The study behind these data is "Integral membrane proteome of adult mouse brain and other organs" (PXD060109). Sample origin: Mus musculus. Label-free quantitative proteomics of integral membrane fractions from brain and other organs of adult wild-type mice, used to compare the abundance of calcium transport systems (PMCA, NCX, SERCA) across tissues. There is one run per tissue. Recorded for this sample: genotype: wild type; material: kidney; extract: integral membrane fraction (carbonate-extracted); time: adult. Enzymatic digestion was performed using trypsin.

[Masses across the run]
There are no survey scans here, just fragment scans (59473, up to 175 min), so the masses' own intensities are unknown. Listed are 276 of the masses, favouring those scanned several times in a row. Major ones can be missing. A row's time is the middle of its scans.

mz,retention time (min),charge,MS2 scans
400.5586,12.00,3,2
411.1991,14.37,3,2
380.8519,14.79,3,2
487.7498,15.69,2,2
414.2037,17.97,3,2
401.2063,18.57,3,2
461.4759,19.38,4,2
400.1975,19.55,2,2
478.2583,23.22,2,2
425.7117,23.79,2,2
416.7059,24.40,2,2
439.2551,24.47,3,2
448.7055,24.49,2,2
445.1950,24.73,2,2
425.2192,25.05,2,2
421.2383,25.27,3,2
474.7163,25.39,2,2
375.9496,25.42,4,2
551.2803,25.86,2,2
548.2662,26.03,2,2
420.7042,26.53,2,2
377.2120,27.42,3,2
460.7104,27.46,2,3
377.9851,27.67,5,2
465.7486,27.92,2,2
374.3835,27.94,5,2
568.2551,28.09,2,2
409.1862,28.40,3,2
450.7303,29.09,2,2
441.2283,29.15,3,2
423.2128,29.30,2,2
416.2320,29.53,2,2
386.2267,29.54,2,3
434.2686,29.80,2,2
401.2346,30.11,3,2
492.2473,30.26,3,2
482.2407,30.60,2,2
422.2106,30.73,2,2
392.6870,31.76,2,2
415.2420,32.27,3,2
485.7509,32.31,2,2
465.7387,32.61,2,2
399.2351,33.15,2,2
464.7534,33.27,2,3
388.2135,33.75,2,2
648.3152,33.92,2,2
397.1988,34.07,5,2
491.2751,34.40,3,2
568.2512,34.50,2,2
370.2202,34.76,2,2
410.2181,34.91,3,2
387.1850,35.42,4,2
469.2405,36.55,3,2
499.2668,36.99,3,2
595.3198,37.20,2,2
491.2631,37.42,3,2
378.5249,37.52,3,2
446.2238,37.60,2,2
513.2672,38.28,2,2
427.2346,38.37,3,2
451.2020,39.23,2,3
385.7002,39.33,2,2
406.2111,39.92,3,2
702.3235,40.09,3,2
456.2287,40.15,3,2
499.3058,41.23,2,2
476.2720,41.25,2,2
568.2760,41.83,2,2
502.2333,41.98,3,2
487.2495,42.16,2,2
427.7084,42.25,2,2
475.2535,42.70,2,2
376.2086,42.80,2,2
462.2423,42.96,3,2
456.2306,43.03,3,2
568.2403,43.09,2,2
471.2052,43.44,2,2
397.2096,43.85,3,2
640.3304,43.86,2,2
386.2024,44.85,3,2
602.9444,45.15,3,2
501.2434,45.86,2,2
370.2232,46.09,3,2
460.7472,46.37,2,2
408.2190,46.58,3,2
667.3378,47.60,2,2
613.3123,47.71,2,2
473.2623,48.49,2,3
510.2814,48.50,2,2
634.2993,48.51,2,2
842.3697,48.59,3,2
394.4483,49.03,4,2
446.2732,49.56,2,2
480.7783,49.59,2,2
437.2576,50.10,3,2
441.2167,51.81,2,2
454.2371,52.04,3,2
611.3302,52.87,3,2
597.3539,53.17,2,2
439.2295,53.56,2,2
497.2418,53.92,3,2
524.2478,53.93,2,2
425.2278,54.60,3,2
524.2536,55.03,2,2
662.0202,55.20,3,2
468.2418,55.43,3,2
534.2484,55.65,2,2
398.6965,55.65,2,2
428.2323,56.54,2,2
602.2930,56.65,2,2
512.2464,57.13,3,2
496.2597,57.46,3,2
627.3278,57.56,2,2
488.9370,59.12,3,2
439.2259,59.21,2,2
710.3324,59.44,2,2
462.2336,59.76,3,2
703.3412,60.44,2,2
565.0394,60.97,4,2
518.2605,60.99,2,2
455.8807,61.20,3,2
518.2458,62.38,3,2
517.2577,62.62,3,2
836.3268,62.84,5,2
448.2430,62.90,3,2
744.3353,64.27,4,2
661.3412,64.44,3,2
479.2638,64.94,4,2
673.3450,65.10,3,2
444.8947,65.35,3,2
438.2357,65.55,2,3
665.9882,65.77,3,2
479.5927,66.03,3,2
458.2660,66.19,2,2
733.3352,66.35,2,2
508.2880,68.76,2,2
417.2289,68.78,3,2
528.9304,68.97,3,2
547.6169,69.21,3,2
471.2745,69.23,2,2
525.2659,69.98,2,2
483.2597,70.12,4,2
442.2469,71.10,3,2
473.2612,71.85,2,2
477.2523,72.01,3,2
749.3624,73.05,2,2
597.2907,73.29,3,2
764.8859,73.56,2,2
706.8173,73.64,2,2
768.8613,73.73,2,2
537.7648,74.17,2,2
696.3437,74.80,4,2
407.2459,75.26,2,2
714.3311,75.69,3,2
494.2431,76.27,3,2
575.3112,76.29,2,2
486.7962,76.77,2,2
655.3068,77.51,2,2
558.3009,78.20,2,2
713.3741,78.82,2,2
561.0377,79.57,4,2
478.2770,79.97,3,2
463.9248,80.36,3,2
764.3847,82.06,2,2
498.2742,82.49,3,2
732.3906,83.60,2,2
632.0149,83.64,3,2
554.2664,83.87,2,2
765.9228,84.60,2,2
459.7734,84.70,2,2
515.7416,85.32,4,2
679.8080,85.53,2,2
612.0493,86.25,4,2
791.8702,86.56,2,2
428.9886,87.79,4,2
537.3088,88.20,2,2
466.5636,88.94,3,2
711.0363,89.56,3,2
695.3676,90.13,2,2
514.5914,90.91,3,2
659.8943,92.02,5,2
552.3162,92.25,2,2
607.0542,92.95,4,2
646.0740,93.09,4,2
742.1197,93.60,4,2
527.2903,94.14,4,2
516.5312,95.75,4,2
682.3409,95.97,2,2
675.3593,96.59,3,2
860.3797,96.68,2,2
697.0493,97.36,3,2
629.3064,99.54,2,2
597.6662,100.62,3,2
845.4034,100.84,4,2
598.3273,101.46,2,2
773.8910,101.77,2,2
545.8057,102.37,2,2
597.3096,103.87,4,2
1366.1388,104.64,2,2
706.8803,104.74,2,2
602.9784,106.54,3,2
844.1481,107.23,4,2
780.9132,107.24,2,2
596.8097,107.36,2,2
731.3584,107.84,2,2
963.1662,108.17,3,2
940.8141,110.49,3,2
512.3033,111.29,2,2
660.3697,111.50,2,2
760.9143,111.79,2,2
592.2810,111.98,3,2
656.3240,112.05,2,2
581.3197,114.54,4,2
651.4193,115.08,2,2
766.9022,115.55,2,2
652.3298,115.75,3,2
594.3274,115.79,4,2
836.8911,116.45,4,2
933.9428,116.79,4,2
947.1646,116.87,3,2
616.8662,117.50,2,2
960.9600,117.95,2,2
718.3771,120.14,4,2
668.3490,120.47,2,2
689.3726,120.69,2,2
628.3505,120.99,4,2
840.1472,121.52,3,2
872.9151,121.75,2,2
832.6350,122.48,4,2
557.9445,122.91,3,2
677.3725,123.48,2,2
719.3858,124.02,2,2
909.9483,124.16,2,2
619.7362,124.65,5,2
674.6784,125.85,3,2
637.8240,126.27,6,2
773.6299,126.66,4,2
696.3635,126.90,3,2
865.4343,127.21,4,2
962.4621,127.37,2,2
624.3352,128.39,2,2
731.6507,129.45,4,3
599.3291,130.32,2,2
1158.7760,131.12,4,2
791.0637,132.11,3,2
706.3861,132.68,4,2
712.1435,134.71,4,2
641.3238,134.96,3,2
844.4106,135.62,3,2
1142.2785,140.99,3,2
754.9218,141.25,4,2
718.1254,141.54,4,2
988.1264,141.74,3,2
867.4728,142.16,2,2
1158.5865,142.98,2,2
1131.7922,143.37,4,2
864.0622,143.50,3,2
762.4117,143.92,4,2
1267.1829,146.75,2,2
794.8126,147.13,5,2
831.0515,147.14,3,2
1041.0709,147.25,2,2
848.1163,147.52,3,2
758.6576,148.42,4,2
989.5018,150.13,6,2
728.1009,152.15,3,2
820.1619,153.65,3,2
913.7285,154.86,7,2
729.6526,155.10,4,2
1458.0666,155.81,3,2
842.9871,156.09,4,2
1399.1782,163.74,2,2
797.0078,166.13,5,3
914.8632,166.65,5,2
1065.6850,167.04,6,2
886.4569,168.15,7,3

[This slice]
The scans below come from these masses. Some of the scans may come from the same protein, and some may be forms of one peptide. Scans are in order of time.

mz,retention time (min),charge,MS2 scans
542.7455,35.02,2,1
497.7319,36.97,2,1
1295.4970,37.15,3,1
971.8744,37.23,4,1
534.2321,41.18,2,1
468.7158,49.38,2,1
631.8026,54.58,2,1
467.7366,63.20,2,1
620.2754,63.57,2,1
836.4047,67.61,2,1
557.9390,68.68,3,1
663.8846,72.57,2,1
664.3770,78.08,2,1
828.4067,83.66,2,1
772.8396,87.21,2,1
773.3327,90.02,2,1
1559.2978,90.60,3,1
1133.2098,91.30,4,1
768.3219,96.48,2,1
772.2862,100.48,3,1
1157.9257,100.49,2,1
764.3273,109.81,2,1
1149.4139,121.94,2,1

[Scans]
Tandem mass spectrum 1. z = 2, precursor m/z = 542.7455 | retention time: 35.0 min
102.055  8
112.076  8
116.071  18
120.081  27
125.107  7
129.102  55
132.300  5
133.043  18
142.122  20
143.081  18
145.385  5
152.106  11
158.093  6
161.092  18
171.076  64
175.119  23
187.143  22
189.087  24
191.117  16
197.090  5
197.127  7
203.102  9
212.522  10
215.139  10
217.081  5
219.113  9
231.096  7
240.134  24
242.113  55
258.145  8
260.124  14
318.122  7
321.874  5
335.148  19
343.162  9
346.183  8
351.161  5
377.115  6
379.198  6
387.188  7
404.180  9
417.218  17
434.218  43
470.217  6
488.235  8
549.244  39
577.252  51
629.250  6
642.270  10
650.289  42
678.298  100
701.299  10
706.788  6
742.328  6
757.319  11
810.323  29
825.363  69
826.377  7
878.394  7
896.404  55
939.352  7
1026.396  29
Candidate peptides:
* STAFTC(cam)ANGR: 0.99
Ions assigned: [(175.119, "y1"), (346.183, "y3"), (417.218, "y4"), (577.252, "y5"), (678.298, "y6"), (825.363, "y7"), (896.404, "y8"), (189.087, "b2"), (260.124, "b3"), (158.093, "y1-17"), (404.180, "y7-18(2+)"), (878.394, "y8-18"), (171.076, "b2-18"), (242.113, "b3-18"), (161.092, "a2"), (191.117, "int AF-28"), (219.113, "int AF"), (120.081, "Imm-F"), (133.043, "Imm-C(cam)")]

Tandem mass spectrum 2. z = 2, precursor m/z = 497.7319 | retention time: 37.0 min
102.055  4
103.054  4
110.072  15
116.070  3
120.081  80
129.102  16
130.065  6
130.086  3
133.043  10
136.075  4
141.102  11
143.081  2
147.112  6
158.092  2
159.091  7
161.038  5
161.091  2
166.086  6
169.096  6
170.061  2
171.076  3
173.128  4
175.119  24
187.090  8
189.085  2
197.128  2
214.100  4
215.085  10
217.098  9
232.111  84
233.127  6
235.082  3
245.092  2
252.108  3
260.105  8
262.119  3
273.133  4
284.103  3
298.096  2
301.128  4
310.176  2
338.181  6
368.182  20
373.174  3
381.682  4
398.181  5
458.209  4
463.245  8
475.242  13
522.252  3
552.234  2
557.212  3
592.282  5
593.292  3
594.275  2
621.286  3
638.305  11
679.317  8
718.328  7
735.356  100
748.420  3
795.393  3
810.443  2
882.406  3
Candidate peptides:
* C(cam)VPYHYR: 0.99
Ions assigned: [(175.119, "y1"), (338.181, "y2"), (475.242, "y3"), (638.305, "y4"), (735.356, "y5"), (368.182, "y5(2+)"), (260.105, "b2"), (158.092, "y1-17"), (458.209, "y3-17"), (718.328, "y5-17"), (133.043, "a1"), (232.111, "a2"), (197.128, "int VP"), (273.133, "int YH-28"), (301.128, "int YH"), (398.181, "int PYH"), (110.072, "Imm-H"), (136.075, "Imm-Y")]

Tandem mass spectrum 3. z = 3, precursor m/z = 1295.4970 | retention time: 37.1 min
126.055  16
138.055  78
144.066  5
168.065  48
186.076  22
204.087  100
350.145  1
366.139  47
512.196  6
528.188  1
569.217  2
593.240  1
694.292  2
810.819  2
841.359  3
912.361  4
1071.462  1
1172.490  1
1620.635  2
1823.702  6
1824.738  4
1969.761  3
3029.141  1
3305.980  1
Candidate peptides:
* SC(cam)NSTTEFTC(cam)SNGR plus an N-glycan near 2264 Da; its composition is open: 0.90
Ions assigned: [(593.240, "y5"), (694.292, "y6"), (841.359, "y7"), (1071.462, "y9"), (1172.490, "y10"), (138.055, "HexNAc fragment"), (144.066, "HexNAc fragment"), (168.065, "HexNAc-2H2O"), (186.076, "HexNAc-H2O"), (204.087, "HexNAc"), (366.139, "HexHexNAc"), (512.196, "HexHexNAcFuc"), (528.188, "Hex2HexNAc"), (810.819, "Y0(2+)"), (912.361, "Y1(2+)"), (1620.635, "Y0"), (1823.702, "Y1"), (1969.761, "Y1+Fuc")]

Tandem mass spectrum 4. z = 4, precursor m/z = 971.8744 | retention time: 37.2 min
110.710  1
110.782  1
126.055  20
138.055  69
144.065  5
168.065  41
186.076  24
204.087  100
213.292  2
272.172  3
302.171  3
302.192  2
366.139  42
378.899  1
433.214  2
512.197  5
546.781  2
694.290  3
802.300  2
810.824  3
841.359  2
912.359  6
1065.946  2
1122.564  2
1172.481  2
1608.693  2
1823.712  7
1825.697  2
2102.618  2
Candidate peptides:
* SC(cam)NSTTEFTC(cam)SNGR with an N-glycan of about 2264 Da, composition not settled: 0.90
Ions assigned: [(433.214, "y4"), (694.290, "y6"), (841.359, "y7"), (1172.481, "y10"), (138.055, "HexNAc fragment"), (144.065, "HexNAc fragment"), (168.065, "HexNAc-2H2O"), (186.076, "HexNAc-H2O"), (204.087, "HexNAc"), (366.139, "HexHexNAc"), (512.197, "HexHexNAcFuc"), (810.824, "Y0(2+)"), (912.359, "Y1(2+)"), (1823.712, "Y1")]

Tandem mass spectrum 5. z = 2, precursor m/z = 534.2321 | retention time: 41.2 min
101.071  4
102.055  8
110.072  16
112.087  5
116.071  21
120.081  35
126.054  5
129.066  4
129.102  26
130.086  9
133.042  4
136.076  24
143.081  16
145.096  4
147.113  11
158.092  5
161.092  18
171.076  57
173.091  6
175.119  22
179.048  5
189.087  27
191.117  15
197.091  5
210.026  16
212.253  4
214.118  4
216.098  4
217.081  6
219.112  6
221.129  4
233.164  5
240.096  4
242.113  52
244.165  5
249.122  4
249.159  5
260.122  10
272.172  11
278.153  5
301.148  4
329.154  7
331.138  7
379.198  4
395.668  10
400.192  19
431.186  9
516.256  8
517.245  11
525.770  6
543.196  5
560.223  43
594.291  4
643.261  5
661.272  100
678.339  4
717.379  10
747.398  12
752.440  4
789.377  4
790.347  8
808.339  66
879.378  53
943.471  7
Compared with scan 1, this peptide measures about 17.03 Da lighter. Shared peaks include that scan's b2, b3 and y1. Moved by the same mass: scan 1's y3 to 329.154, y4 to 400.192, y5 to 560.223, y6 to 661.272, y7 to 808.339.
Candidate peptides:
* STAFTC(cam)AN(-nh3)GR: 0.70
Ions assigned: [(175.119, "y1"), (329.154, "y3"), (400.192, "y4"), (560.223, "y5"), (661.272, "y6"), (331.138, "y6(2+)"), (808.339, "y7"), (879.378, "y8"), (189.087, "b2"), (260.122, "b3"), (158.092, "y1-17"), (543.196, "y5-17"), (643.261, "y6-18"), (395.668, "y7-18(2+)"), (431.186, "y8-18(2+)"), (171.076, "b2-18"), (242.113, "b3-18"), (161.092, "a2"), (145.096, "int TA-28"), (173.091, "int TA"), (191.117, "int AF-28"), (219.112, "int AF"), (221.129, "int FT-28"), (249.122, "int FT"), (112.087, "Imm-R-17"), (120.081, "Imm-F"), (133.042, "Imm-C(cam)")]

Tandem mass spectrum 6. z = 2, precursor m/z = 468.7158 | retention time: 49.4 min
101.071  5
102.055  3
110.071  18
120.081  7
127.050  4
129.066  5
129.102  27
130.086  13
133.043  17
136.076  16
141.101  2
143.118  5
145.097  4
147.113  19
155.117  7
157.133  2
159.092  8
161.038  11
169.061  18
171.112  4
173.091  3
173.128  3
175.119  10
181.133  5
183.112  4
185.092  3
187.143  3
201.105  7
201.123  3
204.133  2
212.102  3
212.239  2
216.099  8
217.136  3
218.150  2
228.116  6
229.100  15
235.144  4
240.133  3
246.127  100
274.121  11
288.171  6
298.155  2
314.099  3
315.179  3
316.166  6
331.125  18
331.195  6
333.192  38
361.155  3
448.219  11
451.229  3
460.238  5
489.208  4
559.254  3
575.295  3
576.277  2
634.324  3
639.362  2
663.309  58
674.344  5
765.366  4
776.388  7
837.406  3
Candidate peptides:
* C(cam)ISQDWK: 0.99
Ions assigned: [(147.113, "y1"), (333.192, "y2"), (448.219, "y3"), (576.277, "y4"), (663.309, "y5"), (776.388, "y6"), (274.121, "b2"), (361.155, "b3"), (489.208, "b4"), (129.102, "y1-18"), (130.086, "y1-17"), (315.179, "y2-18"), (316.166, "y2-17"), (559.254, "y4-17"), (133.043, "a1"), (246.127, "a2"), (173.128, "int IS-28"), (183.112, "int IS-18"), (201.123, "int IS"), (216.099, "int SQ"), (331.125, "int SQD"), (101.071, "Imm-Q"), (159.092, "Imm-W")]

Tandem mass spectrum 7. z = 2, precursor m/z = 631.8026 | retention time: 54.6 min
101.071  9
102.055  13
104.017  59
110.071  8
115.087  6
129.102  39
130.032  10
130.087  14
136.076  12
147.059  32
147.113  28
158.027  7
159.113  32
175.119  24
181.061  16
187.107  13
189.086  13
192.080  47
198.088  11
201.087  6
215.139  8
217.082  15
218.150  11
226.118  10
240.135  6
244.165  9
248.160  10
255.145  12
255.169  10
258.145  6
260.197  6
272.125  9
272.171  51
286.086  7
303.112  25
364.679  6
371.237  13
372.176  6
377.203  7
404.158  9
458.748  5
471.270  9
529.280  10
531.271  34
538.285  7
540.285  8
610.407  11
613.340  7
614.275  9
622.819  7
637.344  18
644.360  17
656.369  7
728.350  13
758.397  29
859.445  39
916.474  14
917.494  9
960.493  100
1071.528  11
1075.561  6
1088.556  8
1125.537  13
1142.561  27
Candidate peptides:
* C(pam)QTTNIC(cam)VPR: 0.90
Ions assigned: [(175.119, "y1"), (272.171, "y2"), (371.237, "y3"), (531.271, "y4"), (644.360, "y5"), (758.397, "y6"), (859.445, "y7"), (960.493, "y8"), (1088.556, "y9"), (303.112, "b2"), (404.158, "b3"), (255.145, "y2-17"), (1071.528, "y9-17"), (286.086, "b2-17"), (147.059, "a1"), (101.071, "Imm-Q")]

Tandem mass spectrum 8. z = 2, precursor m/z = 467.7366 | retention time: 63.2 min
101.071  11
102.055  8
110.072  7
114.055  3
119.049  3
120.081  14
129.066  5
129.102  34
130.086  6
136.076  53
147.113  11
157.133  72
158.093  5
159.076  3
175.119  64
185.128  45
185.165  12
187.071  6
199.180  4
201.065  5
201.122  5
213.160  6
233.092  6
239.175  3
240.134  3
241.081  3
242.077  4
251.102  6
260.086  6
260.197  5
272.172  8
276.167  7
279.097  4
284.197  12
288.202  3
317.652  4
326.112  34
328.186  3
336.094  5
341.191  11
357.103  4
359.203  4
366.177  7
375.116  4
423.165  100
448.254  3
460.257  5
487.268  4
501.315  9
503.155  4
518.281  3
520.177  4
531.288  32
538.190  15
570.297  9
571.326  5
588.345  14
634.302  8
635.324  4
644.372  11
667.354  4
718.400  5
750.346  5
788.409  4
Candidate peptides:
* AIVLDPC(triox)R: 0.90
Ions assigned: [(175.119, "y1"), (326.112, "y2"), (423.165, "y3"), (538.190, "y4"), (750.346, "y6"), (185.128, "b2"), (284.197, "b3"), (158.093, "y1-17"), (520.177, "y4-18"), (157.133, "a2"), (185.165, "int IV-28"), (213.160, "int IV"), (328.186, "int VLD")]

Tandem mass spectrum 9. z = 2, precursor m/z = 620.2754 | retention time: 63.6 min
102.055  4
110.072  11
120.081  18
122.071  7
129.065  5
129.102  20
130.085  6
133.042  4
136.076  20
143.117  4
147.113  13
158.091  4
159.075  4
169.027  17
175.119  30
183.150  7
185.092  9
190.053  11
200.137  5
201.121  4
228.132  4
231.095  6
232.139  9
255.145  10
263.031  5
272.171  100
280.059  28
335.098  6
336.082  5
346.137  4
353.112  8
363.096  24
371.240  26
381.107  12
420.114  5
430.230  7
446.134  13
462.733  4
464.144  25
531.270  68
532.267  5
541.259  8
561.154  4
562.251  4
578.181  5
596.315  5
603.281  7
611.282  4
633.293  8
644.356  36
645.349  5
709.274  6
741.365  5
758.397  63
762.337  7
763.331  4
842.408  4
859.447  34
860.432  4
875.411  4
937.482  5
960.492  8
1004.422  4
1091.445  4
Relative to scan 7, the neutral mass is about 23.05 Da lighter. The peaks in common include scan 7's y1, y2, y3, y4, y5, y6, y7 and y8. Shifted by that mass: that scan's b2 to 280.059, b3 to 381.107.
Candidate peptides:
* C(triox)QTTNIC(cam)VPR: 0.85
Ions assigned: [(175.119, "y1"), (272.171, "y2"), (371.240, "y3"), (531.270, "y4"), (644.356, "y5"), (758.397, "y6"), (859.447, "y7"), (430.230, "y7(2+)"), (960.492, "y8"), (280.059, "b2"), (381.107, "b3"), (158.091, "y1-17"), (255.145, "y2-17"), (741.365, "y6-17"), (263.031, "b2-17"), (363.096, "b3-18"), (464.144, "b4-18"), (578.181, "b5-18"), (353.112, "a3"), (200.137, "int NI-28"), (228.132, "int NI"), (133.042, "Imm-C(cam)")]

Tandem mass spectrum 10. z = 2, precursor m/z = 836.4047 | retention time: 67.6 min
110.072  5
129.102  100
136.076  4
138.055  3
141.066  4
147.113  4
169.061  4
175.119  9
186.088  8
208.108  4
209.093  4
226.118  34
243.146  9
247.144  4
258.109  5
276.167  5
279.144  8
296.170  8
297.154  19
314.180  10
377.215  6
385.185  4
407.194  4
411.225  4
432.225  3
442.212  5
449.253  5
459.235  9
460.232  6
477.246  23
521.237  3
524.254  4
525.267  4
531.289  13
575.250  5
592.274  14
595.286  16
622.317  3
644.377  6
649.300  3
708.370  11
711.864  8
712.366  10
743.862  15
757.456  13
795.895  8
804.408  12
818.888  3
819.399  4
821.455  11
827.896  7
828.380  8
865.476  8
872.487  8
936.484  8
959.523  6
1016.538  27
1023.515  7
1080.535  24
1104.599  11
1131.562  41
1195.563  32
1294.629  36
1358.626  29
Candidate peptides:
* ANKYDGSDLIAM(ox)TTR: 0.99
Ions assigned: [(175.119, "y1"), (276.167, "y2"), (377.215, "y3"), (524.254, "y4"), (595.286, "y5"), (708.370, "y6"), (821.455, "y7"), (936.484, "y8"), (1023.515, "y9"), (1080.535, "y10"), (1195.563, "y11"), (1358.626, "y12"), (743.862, "y13(2+)"), (186.088, "b2"), (314.180, "b3"), (477.246, "b4"), (592.274, "b5"), (649.300, "b6"), (531.289, "y5-64"), (644.377, "y6-64"), (757.456, "y7-64"), (872.487, "y8-64"), (460.232, "y8-17(2+)"), (1016.538, "y10-64"), (1131.562, "y11-64"), (1294.629, "y12-64"), (711.864, "y13-64(2+)"), (169.061, "b2-17"), (296.170, "b3-18"), (297.154, "b3-17"), (459.235, "b4-18"), (575.250, "b5-17"), (449.253, "a4"), (804.408, "prec-64(2+)"), (827.896, "prec-17(2+)"), (243.146, "int NK"), (407.194, "int KYD"), (521.237, "int NKYD"), (136.076, "Imm-Y"), (712.366, "y13-64(2+) M+1")]

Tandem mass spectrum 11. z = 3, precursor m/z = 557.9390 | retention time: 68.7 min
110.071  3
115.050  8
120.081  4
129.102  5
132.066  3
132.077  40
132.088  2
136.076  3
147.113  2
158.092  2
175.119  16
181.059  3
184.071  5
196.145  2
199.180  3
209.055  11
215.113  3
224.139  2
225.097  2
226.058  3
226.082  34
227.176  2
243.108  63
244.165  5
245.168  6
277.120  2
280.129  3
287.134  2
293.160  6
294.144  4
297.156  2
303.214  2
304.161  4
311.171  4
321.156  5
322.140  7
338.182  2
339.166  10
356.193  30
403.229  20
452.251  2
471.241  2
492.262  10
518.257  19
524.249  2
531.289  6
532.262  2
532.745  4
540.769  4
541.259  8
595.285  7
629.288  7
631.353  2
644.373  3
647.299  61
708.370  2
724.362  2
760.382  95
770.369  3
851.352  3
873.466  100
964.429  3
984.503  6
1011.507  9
The same neutral mass as scan 10, in a different charge state. The peaks in common include scan 10's y1, y4, y5 and y6.
Candidate peptides:
* ANKYDGSDLIAM(ox)TTR: 0.90
Ions assigned: [(175.119, "y1"), (524.249, "y4"), (595.285, "y5"), (708.370, "y6"), (540.769, "y10(2+)"), (851.352, "b8"), (964.429, "b9"), (531.289, "y5-64"), (644.373, "y6-64"), (532.262, "y10-17(2+)"), (297.156, "b3-17"), (158.092, "a2"), (136.076, "Imm-Y")]

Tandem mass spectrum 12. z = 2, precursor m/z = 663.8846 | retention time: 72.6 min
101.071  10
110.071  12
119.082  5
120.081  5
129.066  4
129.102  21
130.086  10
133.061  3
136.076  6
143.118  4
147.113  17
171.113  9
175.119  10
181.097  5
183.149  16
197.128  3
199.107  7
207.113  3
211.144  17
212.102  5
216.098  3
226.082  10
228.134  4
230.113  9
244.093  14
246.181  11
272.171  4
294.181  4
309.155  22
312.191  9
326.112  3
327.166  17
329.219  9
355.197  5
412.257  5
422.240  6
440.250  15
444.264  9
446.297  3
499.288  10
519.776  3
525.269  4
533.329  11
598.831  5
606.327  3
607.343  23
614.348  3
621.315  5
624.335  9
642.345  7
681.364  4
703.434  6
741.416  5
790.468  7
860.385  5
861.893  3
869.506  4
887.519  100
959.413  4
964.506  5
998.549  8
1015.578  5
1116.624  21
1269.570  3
Candidate peptides:
* LPTQPSGISTVVK: 0.99
Ions assigned: [(147.113, "y1"), (246.181, "y2"), (446.297, "y4"), (533.329, "y5"), (703.434, "y7"), (790.468, "y8"), (887.519, "y9"), (444.264, "y9(2+)"), (1015.578, "y10"), (1116.624, "y11"), (607.343, "y12(2+)"), (211.144, "b2"), (312.191, "b3"), (440.250, "b4"), (624.335, "b6"), (129.102, "y1-18"), (130.086, "y1-17"), (869.506, "y9-18"), (998.549, "y10-17"), (499.288, "y10-18(2+)"), (598.831, "y12-17(2+)"), (294.181, "b3-18"), (422.240, "b4-18"), (606.327, "b6-18"), (964.506, "b10-18"), (183.149, "a2"), (412.257, "a4"), (143.118, "int GI-28"), (171.113, "int GI"), (181.097, "int PT-18"), (199.107, "int PT"), (212.102, "int TQ-18"), (230.113, "int TQ"), (309.155, "int PTQ-18"), (327.166, "int PTQ"), (355.197, "int PSGI"), (101.071, "Imm-Q")]

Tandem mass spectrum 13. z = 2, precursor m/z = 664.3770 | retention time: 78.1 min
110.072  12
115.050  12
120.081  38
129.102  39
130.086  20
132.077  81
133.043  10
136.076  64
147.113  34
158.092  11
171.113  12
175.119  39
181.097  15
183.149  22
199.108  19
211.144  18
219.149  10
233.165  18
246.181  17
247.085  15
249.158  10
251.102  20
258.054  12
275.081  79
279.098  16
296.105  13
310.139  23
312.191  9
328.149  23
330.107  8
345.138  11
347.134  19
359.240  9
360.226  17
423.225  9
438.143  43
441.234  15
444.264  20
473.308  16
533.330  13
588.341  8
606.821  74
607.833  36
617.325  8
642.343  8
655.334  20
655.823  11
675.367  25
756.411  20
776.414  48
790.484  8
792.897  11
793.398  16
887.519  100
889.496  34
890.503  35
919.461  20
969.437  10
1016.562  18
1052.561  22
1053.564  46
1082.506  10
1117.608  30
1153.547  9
Against scan 12, this peptide measures about 0.98 Da heavier. The peaks in common include that scan's b2, b3, y1, y2, y5, y9 and y9(2+). Shifted by that mass, divided by the ion's charge: that scan's b4 to 441.234, y10 to 1016.562, y11 to 1117.608, y12(2+) to 607.833.
Candidate peptides:
* LPTQ(deam)PSGISTVVK: 0.99
Ions assigned: [(147.113, "y1"), (246.181, "y2"), (533.330, "y5"), (887.519, "y9"), (444.264, "y9(2+)"), (1016.562, "y10"), (1117.608, "y11"), (607.833, "y12(2+)"), (211.144, "b2"), (312.191, "b3"), (441.234, "b4"), (129.102, "y1-18"), (130.086, "y1-17"), (423.225, "b4-18"), (183.149, "a2"), (310.139, "int PTQ(deam)-18"), (328.149, "int PTQ(deam)")]

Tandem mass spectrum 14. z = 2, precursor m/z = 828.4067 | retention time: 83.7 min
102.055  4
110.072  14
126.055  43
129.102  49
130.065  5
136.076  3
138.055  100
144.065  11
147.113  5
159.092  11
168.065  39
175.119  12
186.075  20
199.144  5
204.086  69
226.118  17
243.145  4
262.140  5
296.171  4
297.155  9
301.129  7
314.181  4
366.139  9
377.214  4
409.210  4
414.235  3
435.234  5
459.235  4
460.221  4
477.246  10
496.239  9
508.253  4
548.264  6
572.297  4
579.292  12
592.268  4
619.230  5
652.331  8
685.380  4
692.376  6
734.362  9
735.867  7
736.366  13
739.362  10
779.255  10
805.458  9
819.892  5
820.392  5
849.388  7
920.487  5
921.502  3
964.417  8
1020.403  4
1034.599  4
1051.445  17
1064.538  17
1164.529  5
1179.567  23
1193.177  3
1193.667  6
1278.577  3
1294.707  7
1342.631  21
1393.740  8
Compared with scan 10, the neutral mass is about 16.00 Da lighter. Shared peaks include scan 10's b3, b4, b5, y1 and y3. Shifted by that mass: that scan's y4 to 508.253, y5 to 579.292, y6 to 692.376, y7 to 805.458, y8 to 920.487.
Candidate peptides:
* ANKYDGSDLIAMTTR: 0.99
Ions assigned: [(175.119, "y1"), (377.214, "y3"), (508.253, "y4"), (579.292, "y5"), (692.376, "y6"), (805.458, "y7"), (920.487, "y8"), (1064.538, "y10"), (1179.567, "y11"), (1342.631, "y12"), (735.867, "y13(2+)"), (314.181, "b3"), (477.246, "b4"), (592.268, "b5"), (296.171, "b3-18"), (297.155, "b3-17"), (459.235, "b4-18"), (460.221, "b4-17"), (819.892, "prec-17(2+)"), (136.076, "Imm-Y"), (820.392, "prec-17(2+) M+1")]
Further peaks fit a co-eluting peptide: HYSC(cam)AC(cam)PSGWNLSDDSVNC(cam)VR/3 at m/z 828.68, with b2 301.129, y4 548.264, b5 619.230, y6 734.362, b6 779.255, y7 849.388, y8 964.417, y9 1051.445, y10 1164.529, y11 1278.577

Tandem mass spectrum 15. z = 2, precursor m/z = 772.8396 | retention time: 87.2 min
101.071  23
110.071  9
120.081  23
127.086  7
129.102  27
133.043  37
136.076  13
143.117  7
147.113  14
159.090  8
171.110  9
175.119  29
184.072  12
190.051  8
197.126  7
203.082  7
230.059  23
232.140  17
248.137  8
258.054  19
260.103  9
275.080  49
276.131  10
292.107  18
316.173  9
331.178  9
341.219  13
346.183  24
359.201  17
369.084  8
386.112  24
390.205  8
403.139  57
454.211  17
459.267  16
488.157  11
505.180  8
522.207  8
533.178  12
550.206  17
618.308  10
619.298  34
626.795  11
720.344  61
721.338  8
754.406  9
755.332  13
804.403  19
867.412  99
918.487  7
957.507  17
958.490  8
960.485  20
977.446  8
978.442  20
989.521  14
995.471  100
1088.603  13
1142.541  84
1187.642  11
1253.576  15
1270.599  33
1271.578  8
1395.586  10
Candidate peptides:
* C(cam)NQFQFTC(cam)LNGR: 0.99
Ions assigned: [(175.119, "y1"), (232.140, "y2"), (346.183, "y3"), (459.267, "y4"), (619.298, "y5"), (720.344, "y6"), (867.412, "y7"), (995.471, "y8"), (1142.541, "y9"), (1270.599, "y10"), (275.080, "b2"), (403.139, "b3"), (550.206, "b4"), (978.442, "y8-17"), (1253.576, "y10-17"), (626.795, "y10-18(2+)"), (258.054, "b2-17"), (386.112, "b3-17"), (533.178, "b4-17"), (133.043, "a1"), (101.071, "Imm-Q"), (120.081, "Imm-F")]

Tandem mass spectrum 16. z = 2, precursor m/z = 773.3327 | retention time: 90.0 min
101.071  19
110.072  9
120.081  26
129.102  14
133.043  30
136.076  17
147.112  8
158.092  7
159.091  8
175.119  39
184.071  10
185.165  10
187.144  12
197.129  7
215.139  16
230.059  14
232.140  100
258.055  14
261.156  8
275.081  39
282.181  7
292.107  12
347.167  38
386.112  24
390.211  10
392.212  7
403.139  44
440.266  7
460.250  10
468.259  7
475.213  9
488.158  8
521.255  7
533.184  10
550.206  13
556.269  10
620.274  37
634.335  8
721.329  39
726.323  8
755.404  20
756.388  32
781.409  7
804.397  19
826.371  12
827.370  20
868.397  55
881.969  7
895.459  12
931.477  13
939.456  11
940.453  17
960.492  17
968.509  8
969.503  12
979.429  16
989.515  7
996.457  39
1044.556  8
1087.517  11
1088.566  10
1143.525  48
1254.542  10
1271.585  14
Relative to scan 15, the neutral mass is about 0.99 Da heavier. Shared peaks include scan 15's b2, b3, b4, y1 and y2. Moved by the same mass: scan 15's y3 to 347.167, y4 to 460.250, y6 to 721.329, y7 to 868.397, y8 to 996.457.
Candidate peptides:
* C(cam)NQFQFTC(cam)LN(deam)GR: 0.99
Ions assigned: [(175.119, "y1"), (232.140, "y2"), (347.167, "y3"), (460.250, "y4"), (721.329, "y6"), (868.397, "y7"), (996.457, "y8"), (1143.525, "y9"), (1271.585, "y10"), (275.081, "b2"), (403.139, "b3"), (550.206, "b4"), (158.092, "y1-17"), (979.429, "y8-17"), (258.055, "b2-17"), (386.112, "b3-17"), (533.184, "b4-17"), (133.043, "a1"), (101.071, "Imm-Q"), (120.081, "Imm-F")]

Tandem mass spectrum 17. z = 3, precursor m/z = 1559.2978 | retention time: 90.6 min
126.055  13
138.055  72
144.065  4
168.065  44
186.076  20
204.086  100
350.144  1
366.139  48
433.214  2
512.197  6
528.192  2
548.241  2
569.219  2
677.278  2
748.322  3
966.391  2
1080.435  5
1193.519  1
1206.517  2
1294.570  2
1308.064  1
Candidate peptides:
* IYYSDFSNQTINSMAEDGSNR plus an N-glycan near 2264 Da; its composition is open: 0.90
Ions assigned: [(433.214, "y4"), (548.241, "y5"), (677.278, "y6"), (748.322, "y7"), (966.391, "y9"), (1080.435, "y10"), (1193.519, "y11"), (1294.570, "y12"), (138.055, "HexNAc fragment"), (144.065, "HexNAc fragment"), (168.065, "HexNAc-2H2O"), (186.076, "HexNAc-H2O"), (204.086, "HexNAc"), (366.139, "HexHexNAc"), (512.197, "HexHexNAcFuc"), (528.192, "Hex2HexNAc"), (1206.517, "Y0(2+)"), (1308.064, "Y1(2+)")]

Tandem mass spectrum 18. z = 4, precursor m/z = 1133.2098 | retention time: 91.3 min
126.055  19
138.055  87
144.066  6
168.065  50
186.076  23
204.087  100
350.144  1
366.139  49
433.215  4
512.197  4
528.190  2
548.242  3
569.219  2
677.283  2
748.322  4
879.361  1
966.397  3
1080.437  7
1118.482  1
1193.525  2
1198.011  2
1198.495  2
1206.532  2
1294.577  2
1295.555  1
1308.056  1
Candidate peptides:
* IYYSDFSNQTINSMAEDGSNR, glycosylated (about 2118 Da of glycan, composition uncertain): 0.90
Ions assigned: [(433.215, "y4"), (548.242, "y5"), (677.283, "y6"), (748.322, "y7"), (879.361, "y8"), (966.397, "y9"), (1080.437, "y10"), (1193.525, "y11"), (1294.577, "y12"), (1118.482, "b9"), (138.055, "HexNAc fragment"), (144.066, "HexNAc fragment"), (168.065, "HexNAc-2H2O"), (186.076, "HexNAc-H2O"), (204.087, "HexNAc"), (366.139, "HexHexNAc"), (512.197, "HexHexNAcFuc"), (528.190, "Hex2HexNAc"), (1206.532, "Y0(2+)"), (1308.056, "Y1(2+)")]

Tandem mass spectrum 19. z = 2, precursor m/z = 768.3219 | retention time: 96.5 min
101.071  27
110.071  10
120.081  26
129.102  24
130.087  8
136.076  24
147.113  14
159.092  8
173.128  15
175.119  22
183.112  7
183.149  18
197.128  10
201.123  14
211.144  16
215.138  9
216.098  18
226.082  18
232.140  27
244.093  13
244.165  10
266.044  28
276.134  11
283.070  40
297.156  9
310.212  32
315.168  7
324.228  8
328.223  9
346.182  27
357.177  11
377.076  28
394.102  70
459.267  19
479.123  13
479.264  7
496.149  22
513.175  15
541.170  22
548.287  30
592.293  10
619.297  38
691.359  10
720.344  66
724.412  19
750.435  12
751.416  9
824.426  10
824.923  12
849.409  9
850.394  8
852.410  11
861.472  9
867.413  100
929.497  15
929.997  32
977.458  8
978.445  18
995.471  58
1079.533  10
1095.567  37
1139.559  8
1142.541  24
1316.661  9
Compared with scan 15, the neutral mass is about 9.04 Da lighter. Recurring here: that scan's y2, y3, y4, y5, y6, y7, y8 and y9. Moved by the same mass: scan 15's b2 to 266.044, b3 to 394.102, b4 to 541.170.
Candidate peptides:
* C(triox)NQFQFTC(cam)LNGR: 0.85
Ions assigned: [(175.119, "y1"), (232.140, "y2"), (346.182, "y3"), (459.267, "y4"), (619.297, "y5"), (720.344, "y6"), (867.413, "y7"), (995.471, "y8"), (1142.541, "y9"), (266.044, "b2"), (394.102, "b3"), (541.170, "b4"), (849.409, "y7-18"), (850.394, "y7-17"), (977.458, "y8-18"), (978.445, "y8-17"), (377.076, "b3-17"), (513.175, "a4"), (276.134, "int QF"), (101.071, "Imm-Q"), (120.081, "Imm-F")]

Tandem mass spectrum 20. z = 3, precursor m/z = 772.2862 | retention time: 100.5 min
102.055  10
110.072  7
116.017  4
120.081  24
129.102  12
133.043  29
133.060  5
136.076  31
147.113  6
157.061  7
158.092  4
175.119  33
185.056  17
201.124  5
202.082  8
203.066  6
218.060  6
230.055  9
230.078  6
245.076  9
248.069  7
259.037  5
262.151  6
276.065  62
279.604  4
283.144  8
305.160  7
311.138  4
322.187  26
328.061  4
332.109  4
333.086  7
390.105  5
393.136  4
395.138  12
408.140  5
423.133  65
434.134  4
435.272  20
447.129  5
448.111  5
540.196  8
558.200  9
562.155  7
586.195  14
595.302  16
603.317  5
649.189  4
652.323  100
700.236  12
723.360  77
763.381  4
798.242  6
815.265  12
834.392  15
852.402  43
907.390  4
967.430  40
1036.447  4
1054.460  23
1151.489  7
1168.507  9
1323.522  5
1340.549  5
Candidate peptides:
* C(cam)DFYNDC(cam)GDNSDEAGC(cam)LFR: 0.99
Ions assigned: [(175.119, "y1"), (322.187, "y2"), (435.272, "y3"), (595.302, "y4"), (652.323, "y5"), (723.360, "y6"), (852.402, "y7"), (967.430, "y8"), (1054.460, "y9"), (1168.507, "y10"), (1340.549, "y12"), (276.065, "b2"), (423.133, "b3"), (586.195, "b4"), (700.236, "b5"), (815.265, "b6"), (158.092, "y1-17"), (305.160, "y2-17"), (834.392, "y7-18"), (1036.447, "y9-18"), (1323.522, "y12-17"), (798.242, "b6-17"), (133.043, "a1"), (248.069, "a2"), (395.138, "a3"), (558.200, "a4"), (185.056, "int SD-18"), (202.082, "int NS"), (203.066, "int SD"), (218.060, "int C(cam)G"), (230.078, "int ND"), (245.076, "int DE"), (283.144, "int FY-28"), (311.138, "int FY"), (332.109, "int SDE"), (333.086, "int DC(cam)G"), (390.105, "int NDC(cam)"), (447.129, "int NDC(cam)G"), (448.111, "int DC(cam)GD"), (102.055, "Imm-E"), (120.081, "Imm-F"), (136.076, "Imm-Y")]

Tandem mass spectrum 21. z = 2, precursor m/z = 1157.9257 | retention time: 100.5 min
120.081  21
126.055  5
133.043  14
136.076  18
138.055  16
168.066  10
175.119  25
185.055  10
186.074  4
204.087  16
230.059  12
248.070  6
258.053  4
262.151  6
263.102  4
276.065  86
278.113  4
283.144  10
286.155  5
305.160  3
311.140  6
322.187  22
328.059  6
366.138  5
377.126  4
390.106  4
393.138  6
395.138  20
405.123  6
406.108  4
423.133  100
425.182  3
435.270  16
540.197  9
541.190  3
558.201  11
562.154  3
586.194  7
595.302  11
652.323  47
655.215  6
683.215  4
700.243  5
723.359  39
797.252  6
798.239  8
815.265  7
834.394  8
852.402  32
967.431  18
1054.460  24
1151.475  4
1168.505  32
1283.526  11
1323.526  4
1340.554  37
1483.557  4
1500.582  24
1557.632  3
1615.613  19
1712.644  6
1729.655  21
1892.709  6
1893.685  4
Same neutral mass as scan 20, in a different charge state and at about the same time. The peaks in common include that scan's y4, y5, y6, y7, y8, y9, y10 and y12.
Candidate peptides:
* C(cam)DFYNDC(cam)GDNSDEAGC(cam)LFR: 0.99
Ions assigned: [(175.119, "y1"), (322.187, "y2"), (435.270, "y3"), (595.302, "y4"), (652.323, "y5"), (723.359, "y6"), (852.402, "y7"), (967.431, "y8"), (1054.460, "y9"), (1168.505, "y10"), (1283.526, "y11"), (1340.554, "y12"), (1500.582, "y13"), (1615.613, "y14"), (1729.655, "y15"), (1892.709, "y16"), (276.065, "b2"), (423.133, "b3"), (586.194, "b4"), (700.243, "b5"), (815.265, "b6"), (305.160, "y2-17"), (834.394, "y7-18"), (1151.475, "y10-17"), (1323.526, "y12-17"), (1483.557, "y13-17"), (258.053, "b2-18"), (405.123, "b3-18"), (683.215, "b5-17"), (797.252, "b6-18"), (798.239, "b6-17"), (133.043, "a1"), (248.070, "a2"), (395.138, "a3"), (558.201, "a4"), (263.102, "int DF"), (278.113, "int YN"), (283.144, "int FY-28"), (311.140, "int FY"), (390.106, "int NDC(cam)"), (393.138, "int YND"), (425.182, "int FYN"), (120.081, "Imm-F"), (136.076, "Imm-Y")]

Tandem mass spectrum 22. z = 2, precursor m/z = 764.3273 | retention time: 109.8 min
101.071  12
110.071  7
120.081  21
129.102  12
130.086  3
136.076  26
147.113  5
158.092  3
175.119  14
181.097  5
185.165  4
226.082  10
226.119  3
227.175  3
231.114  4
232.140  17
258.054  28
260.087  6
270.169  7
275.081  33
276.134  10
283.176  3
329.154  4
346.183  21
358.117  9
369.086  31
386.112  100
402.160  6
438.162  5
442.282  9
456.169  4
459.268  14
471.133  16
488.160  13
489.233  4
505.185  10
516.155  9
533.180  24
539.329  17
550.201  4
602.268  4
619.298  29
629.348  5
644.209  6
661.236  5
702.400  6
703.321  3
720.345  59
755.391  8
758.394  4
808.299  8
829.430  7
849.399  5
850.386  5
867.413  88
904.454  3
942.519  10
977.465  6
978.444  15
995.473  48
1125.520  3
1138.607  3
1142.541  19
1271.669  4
Compared with scan 15, the neutral mass is about 17.02 Da lighter. Recurring here: that scan's y2, y3, y4, y5, y6, y7, y8 and y9. Moved by the same mass: that scan's b3 to 386.112, b4 to 533.180.
Candidate peptides:
* C(cam)NQ(-nh3)FQFTC(cam)LNGR: 0.70
Ions assigned: [(175.119, "y1"), (232.140, "y2"), (346.183, "y3"), (459.268, "y4"), (619.298, "y5"), (720.345, "y6"), (867.413, "y7"), (995.473, "y8"), (1142.541, "y9"), (275.081, "b2"), (386.112, "b3"), (533.180, "b4"), (661.236, "b5"), (158.092, "y1-17"), (329.154, "y3-17"), (602.268, "y5-17"), (703.321, "y6-17"), (849.399, "y7-18"), (850.386, "y7-17"), (977.465, "y8-18"), (978.444, "y8-17"), (489.233, "y8-18(2+)"), (1125.520, "y9-17"), (258.054, "b2-17"), (369.086, "b3-17"), (516.155, "b4-17"), (644.209, "b5-17"), (358.117, "a3"), (505.185, "a4"), (226.082, "int NQ(-nh3)"), (276.134, "int FQ"), (101.071, "Imm-Q"), (120.081, "Imm-F")]

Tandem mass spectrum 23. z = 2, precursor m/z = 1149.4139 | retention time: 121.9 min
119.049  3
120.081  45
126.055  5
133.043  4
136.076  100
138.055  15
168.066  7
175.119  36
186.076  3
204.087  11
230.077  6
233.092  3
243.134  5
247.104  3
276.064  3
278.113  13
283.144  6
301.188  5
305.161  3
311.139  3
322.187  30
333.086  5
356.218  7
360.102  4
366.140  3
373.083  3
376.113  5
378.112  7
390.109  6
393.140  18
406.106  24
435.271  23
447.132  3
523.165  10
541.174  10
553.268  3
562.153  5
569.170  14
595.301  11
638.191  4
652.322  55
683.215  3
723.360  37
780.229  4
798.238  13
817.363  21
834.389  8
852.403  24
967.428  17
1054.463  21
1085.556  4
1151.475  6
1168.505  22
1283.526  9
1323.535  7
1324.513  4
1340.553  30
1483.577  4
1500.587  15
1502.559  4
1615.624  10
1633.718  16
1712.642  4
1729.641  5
Against scan 20, the neutral mass is about 17.02 Da lighter. Shared peaks include scan 20's y4, y5, y6, y7, y8, y9, y10 and y12. Moved by the same mass: that scan's b3 to 406.106, b4 to 569.170, b5 to 683.215, b6 to 798.238.
Candidate peptides:
* C(pyrocam)DFYNDC(cam)GDNSDEAGC(cam)LFR: 0.70
Ions assigned: [(175.119, "y1"), (322.187, "y2"), (435.271, "y3"), (595.301, "y4"), (652.322, "y5"), (723.360, "y6"), (852.403, "y7"), (967.428, "y8"), (1054.463, "y9"), (1168.505, "y10"), (1283.526, "y11"), (1340.553, "y12"), (1500.587, "y13"), (1615.624, "y14"), (1729.641, "y15"), (406.106, "b3"), (569.170, "b4"), (683.215, "b5"), (798.238, "b6"), (305.161, "y2-17"), (834.389, "y7-18"), (1151.475, "y10-17"), (1323.535, "y12-17"), (780.229, "b6-18"), (378.112, "a3"), (541.174, "a4"), (230.077, "int ND"), (276.064, "int DC(cam)"), (278.113, "int YN"), (283.144, "int FY-28"), (311.139, "int FY"), (333.086, "int DC(cam)G"), (390.109, "int NDC(cam)"), (393.140, "int YND"), (447.132, "int NDC(cam)G"), (120.081, "Imm-F"), (133.043, "Imm-C(cam)"), (136.076, "Imm-Y")]

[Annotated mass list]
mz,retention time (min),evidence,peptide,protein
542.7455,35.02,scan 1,STAFTC(cam)ANGR,Lrp2
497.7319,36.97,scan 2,C(cam)VPYHYR,Lrp2
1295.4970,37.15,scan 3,SC(cam)NSTTEFTC(cam)SNGR plus an N-glycan near 2264 Da; its composition is open,Lrp2
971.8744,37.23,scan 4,SC(cam)NSTTEFTC(cam)SNGR plus an N-glycan near 2264 Da; its composition is open,Lrp2
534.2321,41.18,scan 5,STAFTC(cam)AN(-nh3)GR (uncertain),"Lrp2, if the peptide is right"
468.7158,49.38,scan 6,C(cam)ISQDWK,Lrp2
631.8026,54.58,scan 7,C(pam)QTTNIC(cam)VPR,Lrp2
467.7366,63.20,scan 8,AIVLDPC(triox)R,Lrp2
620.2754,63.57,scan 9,C(triox)QTTNIC(cam)VPR,Lrp2
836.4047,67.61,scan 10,ANKYDGSDLIAM(ox)TTR,Lrp2
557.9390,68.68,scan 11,ANKYDGSDLIAM(ox)TTR,Lrp2
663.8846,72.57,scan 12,LPTQPSGISTVVK,Lrp2
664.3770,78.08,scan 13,LPTQ(deam)PSGISTVVK,Lrp2
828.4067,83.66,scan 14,ANKYDGSDLIAMTTR,Lrp2
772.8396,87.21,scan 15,C(cam)NQFQFTC(cam)LNGR,Lrp2
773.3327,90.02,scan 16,C(cam)NQFQFTC(cam)LN(deam)GR,Lrp2
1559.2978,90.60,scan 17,IYYSDFSNQTINSMAEDGSNR carrying about 2264 Da of N-glycan of unsettled composition,Lrp2
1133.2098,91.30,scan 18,"IYYSDFSNQTINSMAEDGSNR with an N-glycan of about 2118 Da, composition not settled",Lrp2
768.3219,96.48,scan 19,C(triox)NQFQFTC(cam)LNGR,Lrp2
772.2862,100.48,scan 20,C(cam)DFYNDC(cam)GDNSDEAGC(cam)LFR,Lrp2
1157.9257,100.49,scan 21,C(cam)DFYNDC(cam)GDNSDEAGC(cam)LFR,Lrp2
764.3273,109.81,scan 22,C(cam)NQ(-nh3)FQFTC(cam)LNGR (uncertain),"Lrp2, if the peptide is right"
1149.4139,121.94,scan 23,C(pyrocam)DFYNDC(cam)GDNSDEAGC(cam)LFR (uncertain),"Lrp2, if the peptide is right"

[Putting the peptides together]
- Scans 1, 2, 3, 4, 6, 7, 8, 9, 10, 11, 12, 13, 14, 15, 16, 17, 18, 19, 20 and 21: 11 peptides of Low-density lipoprotein receptor-related protein 2 (Lrp2, A2ARV4). These scans cover residues 2481-2501, 2512-2519, 2619-2646, 2701-2719, 2744-2793 and 2830-2839 of its 4660 residues. Scans 5, 22 and 23 may belong here too.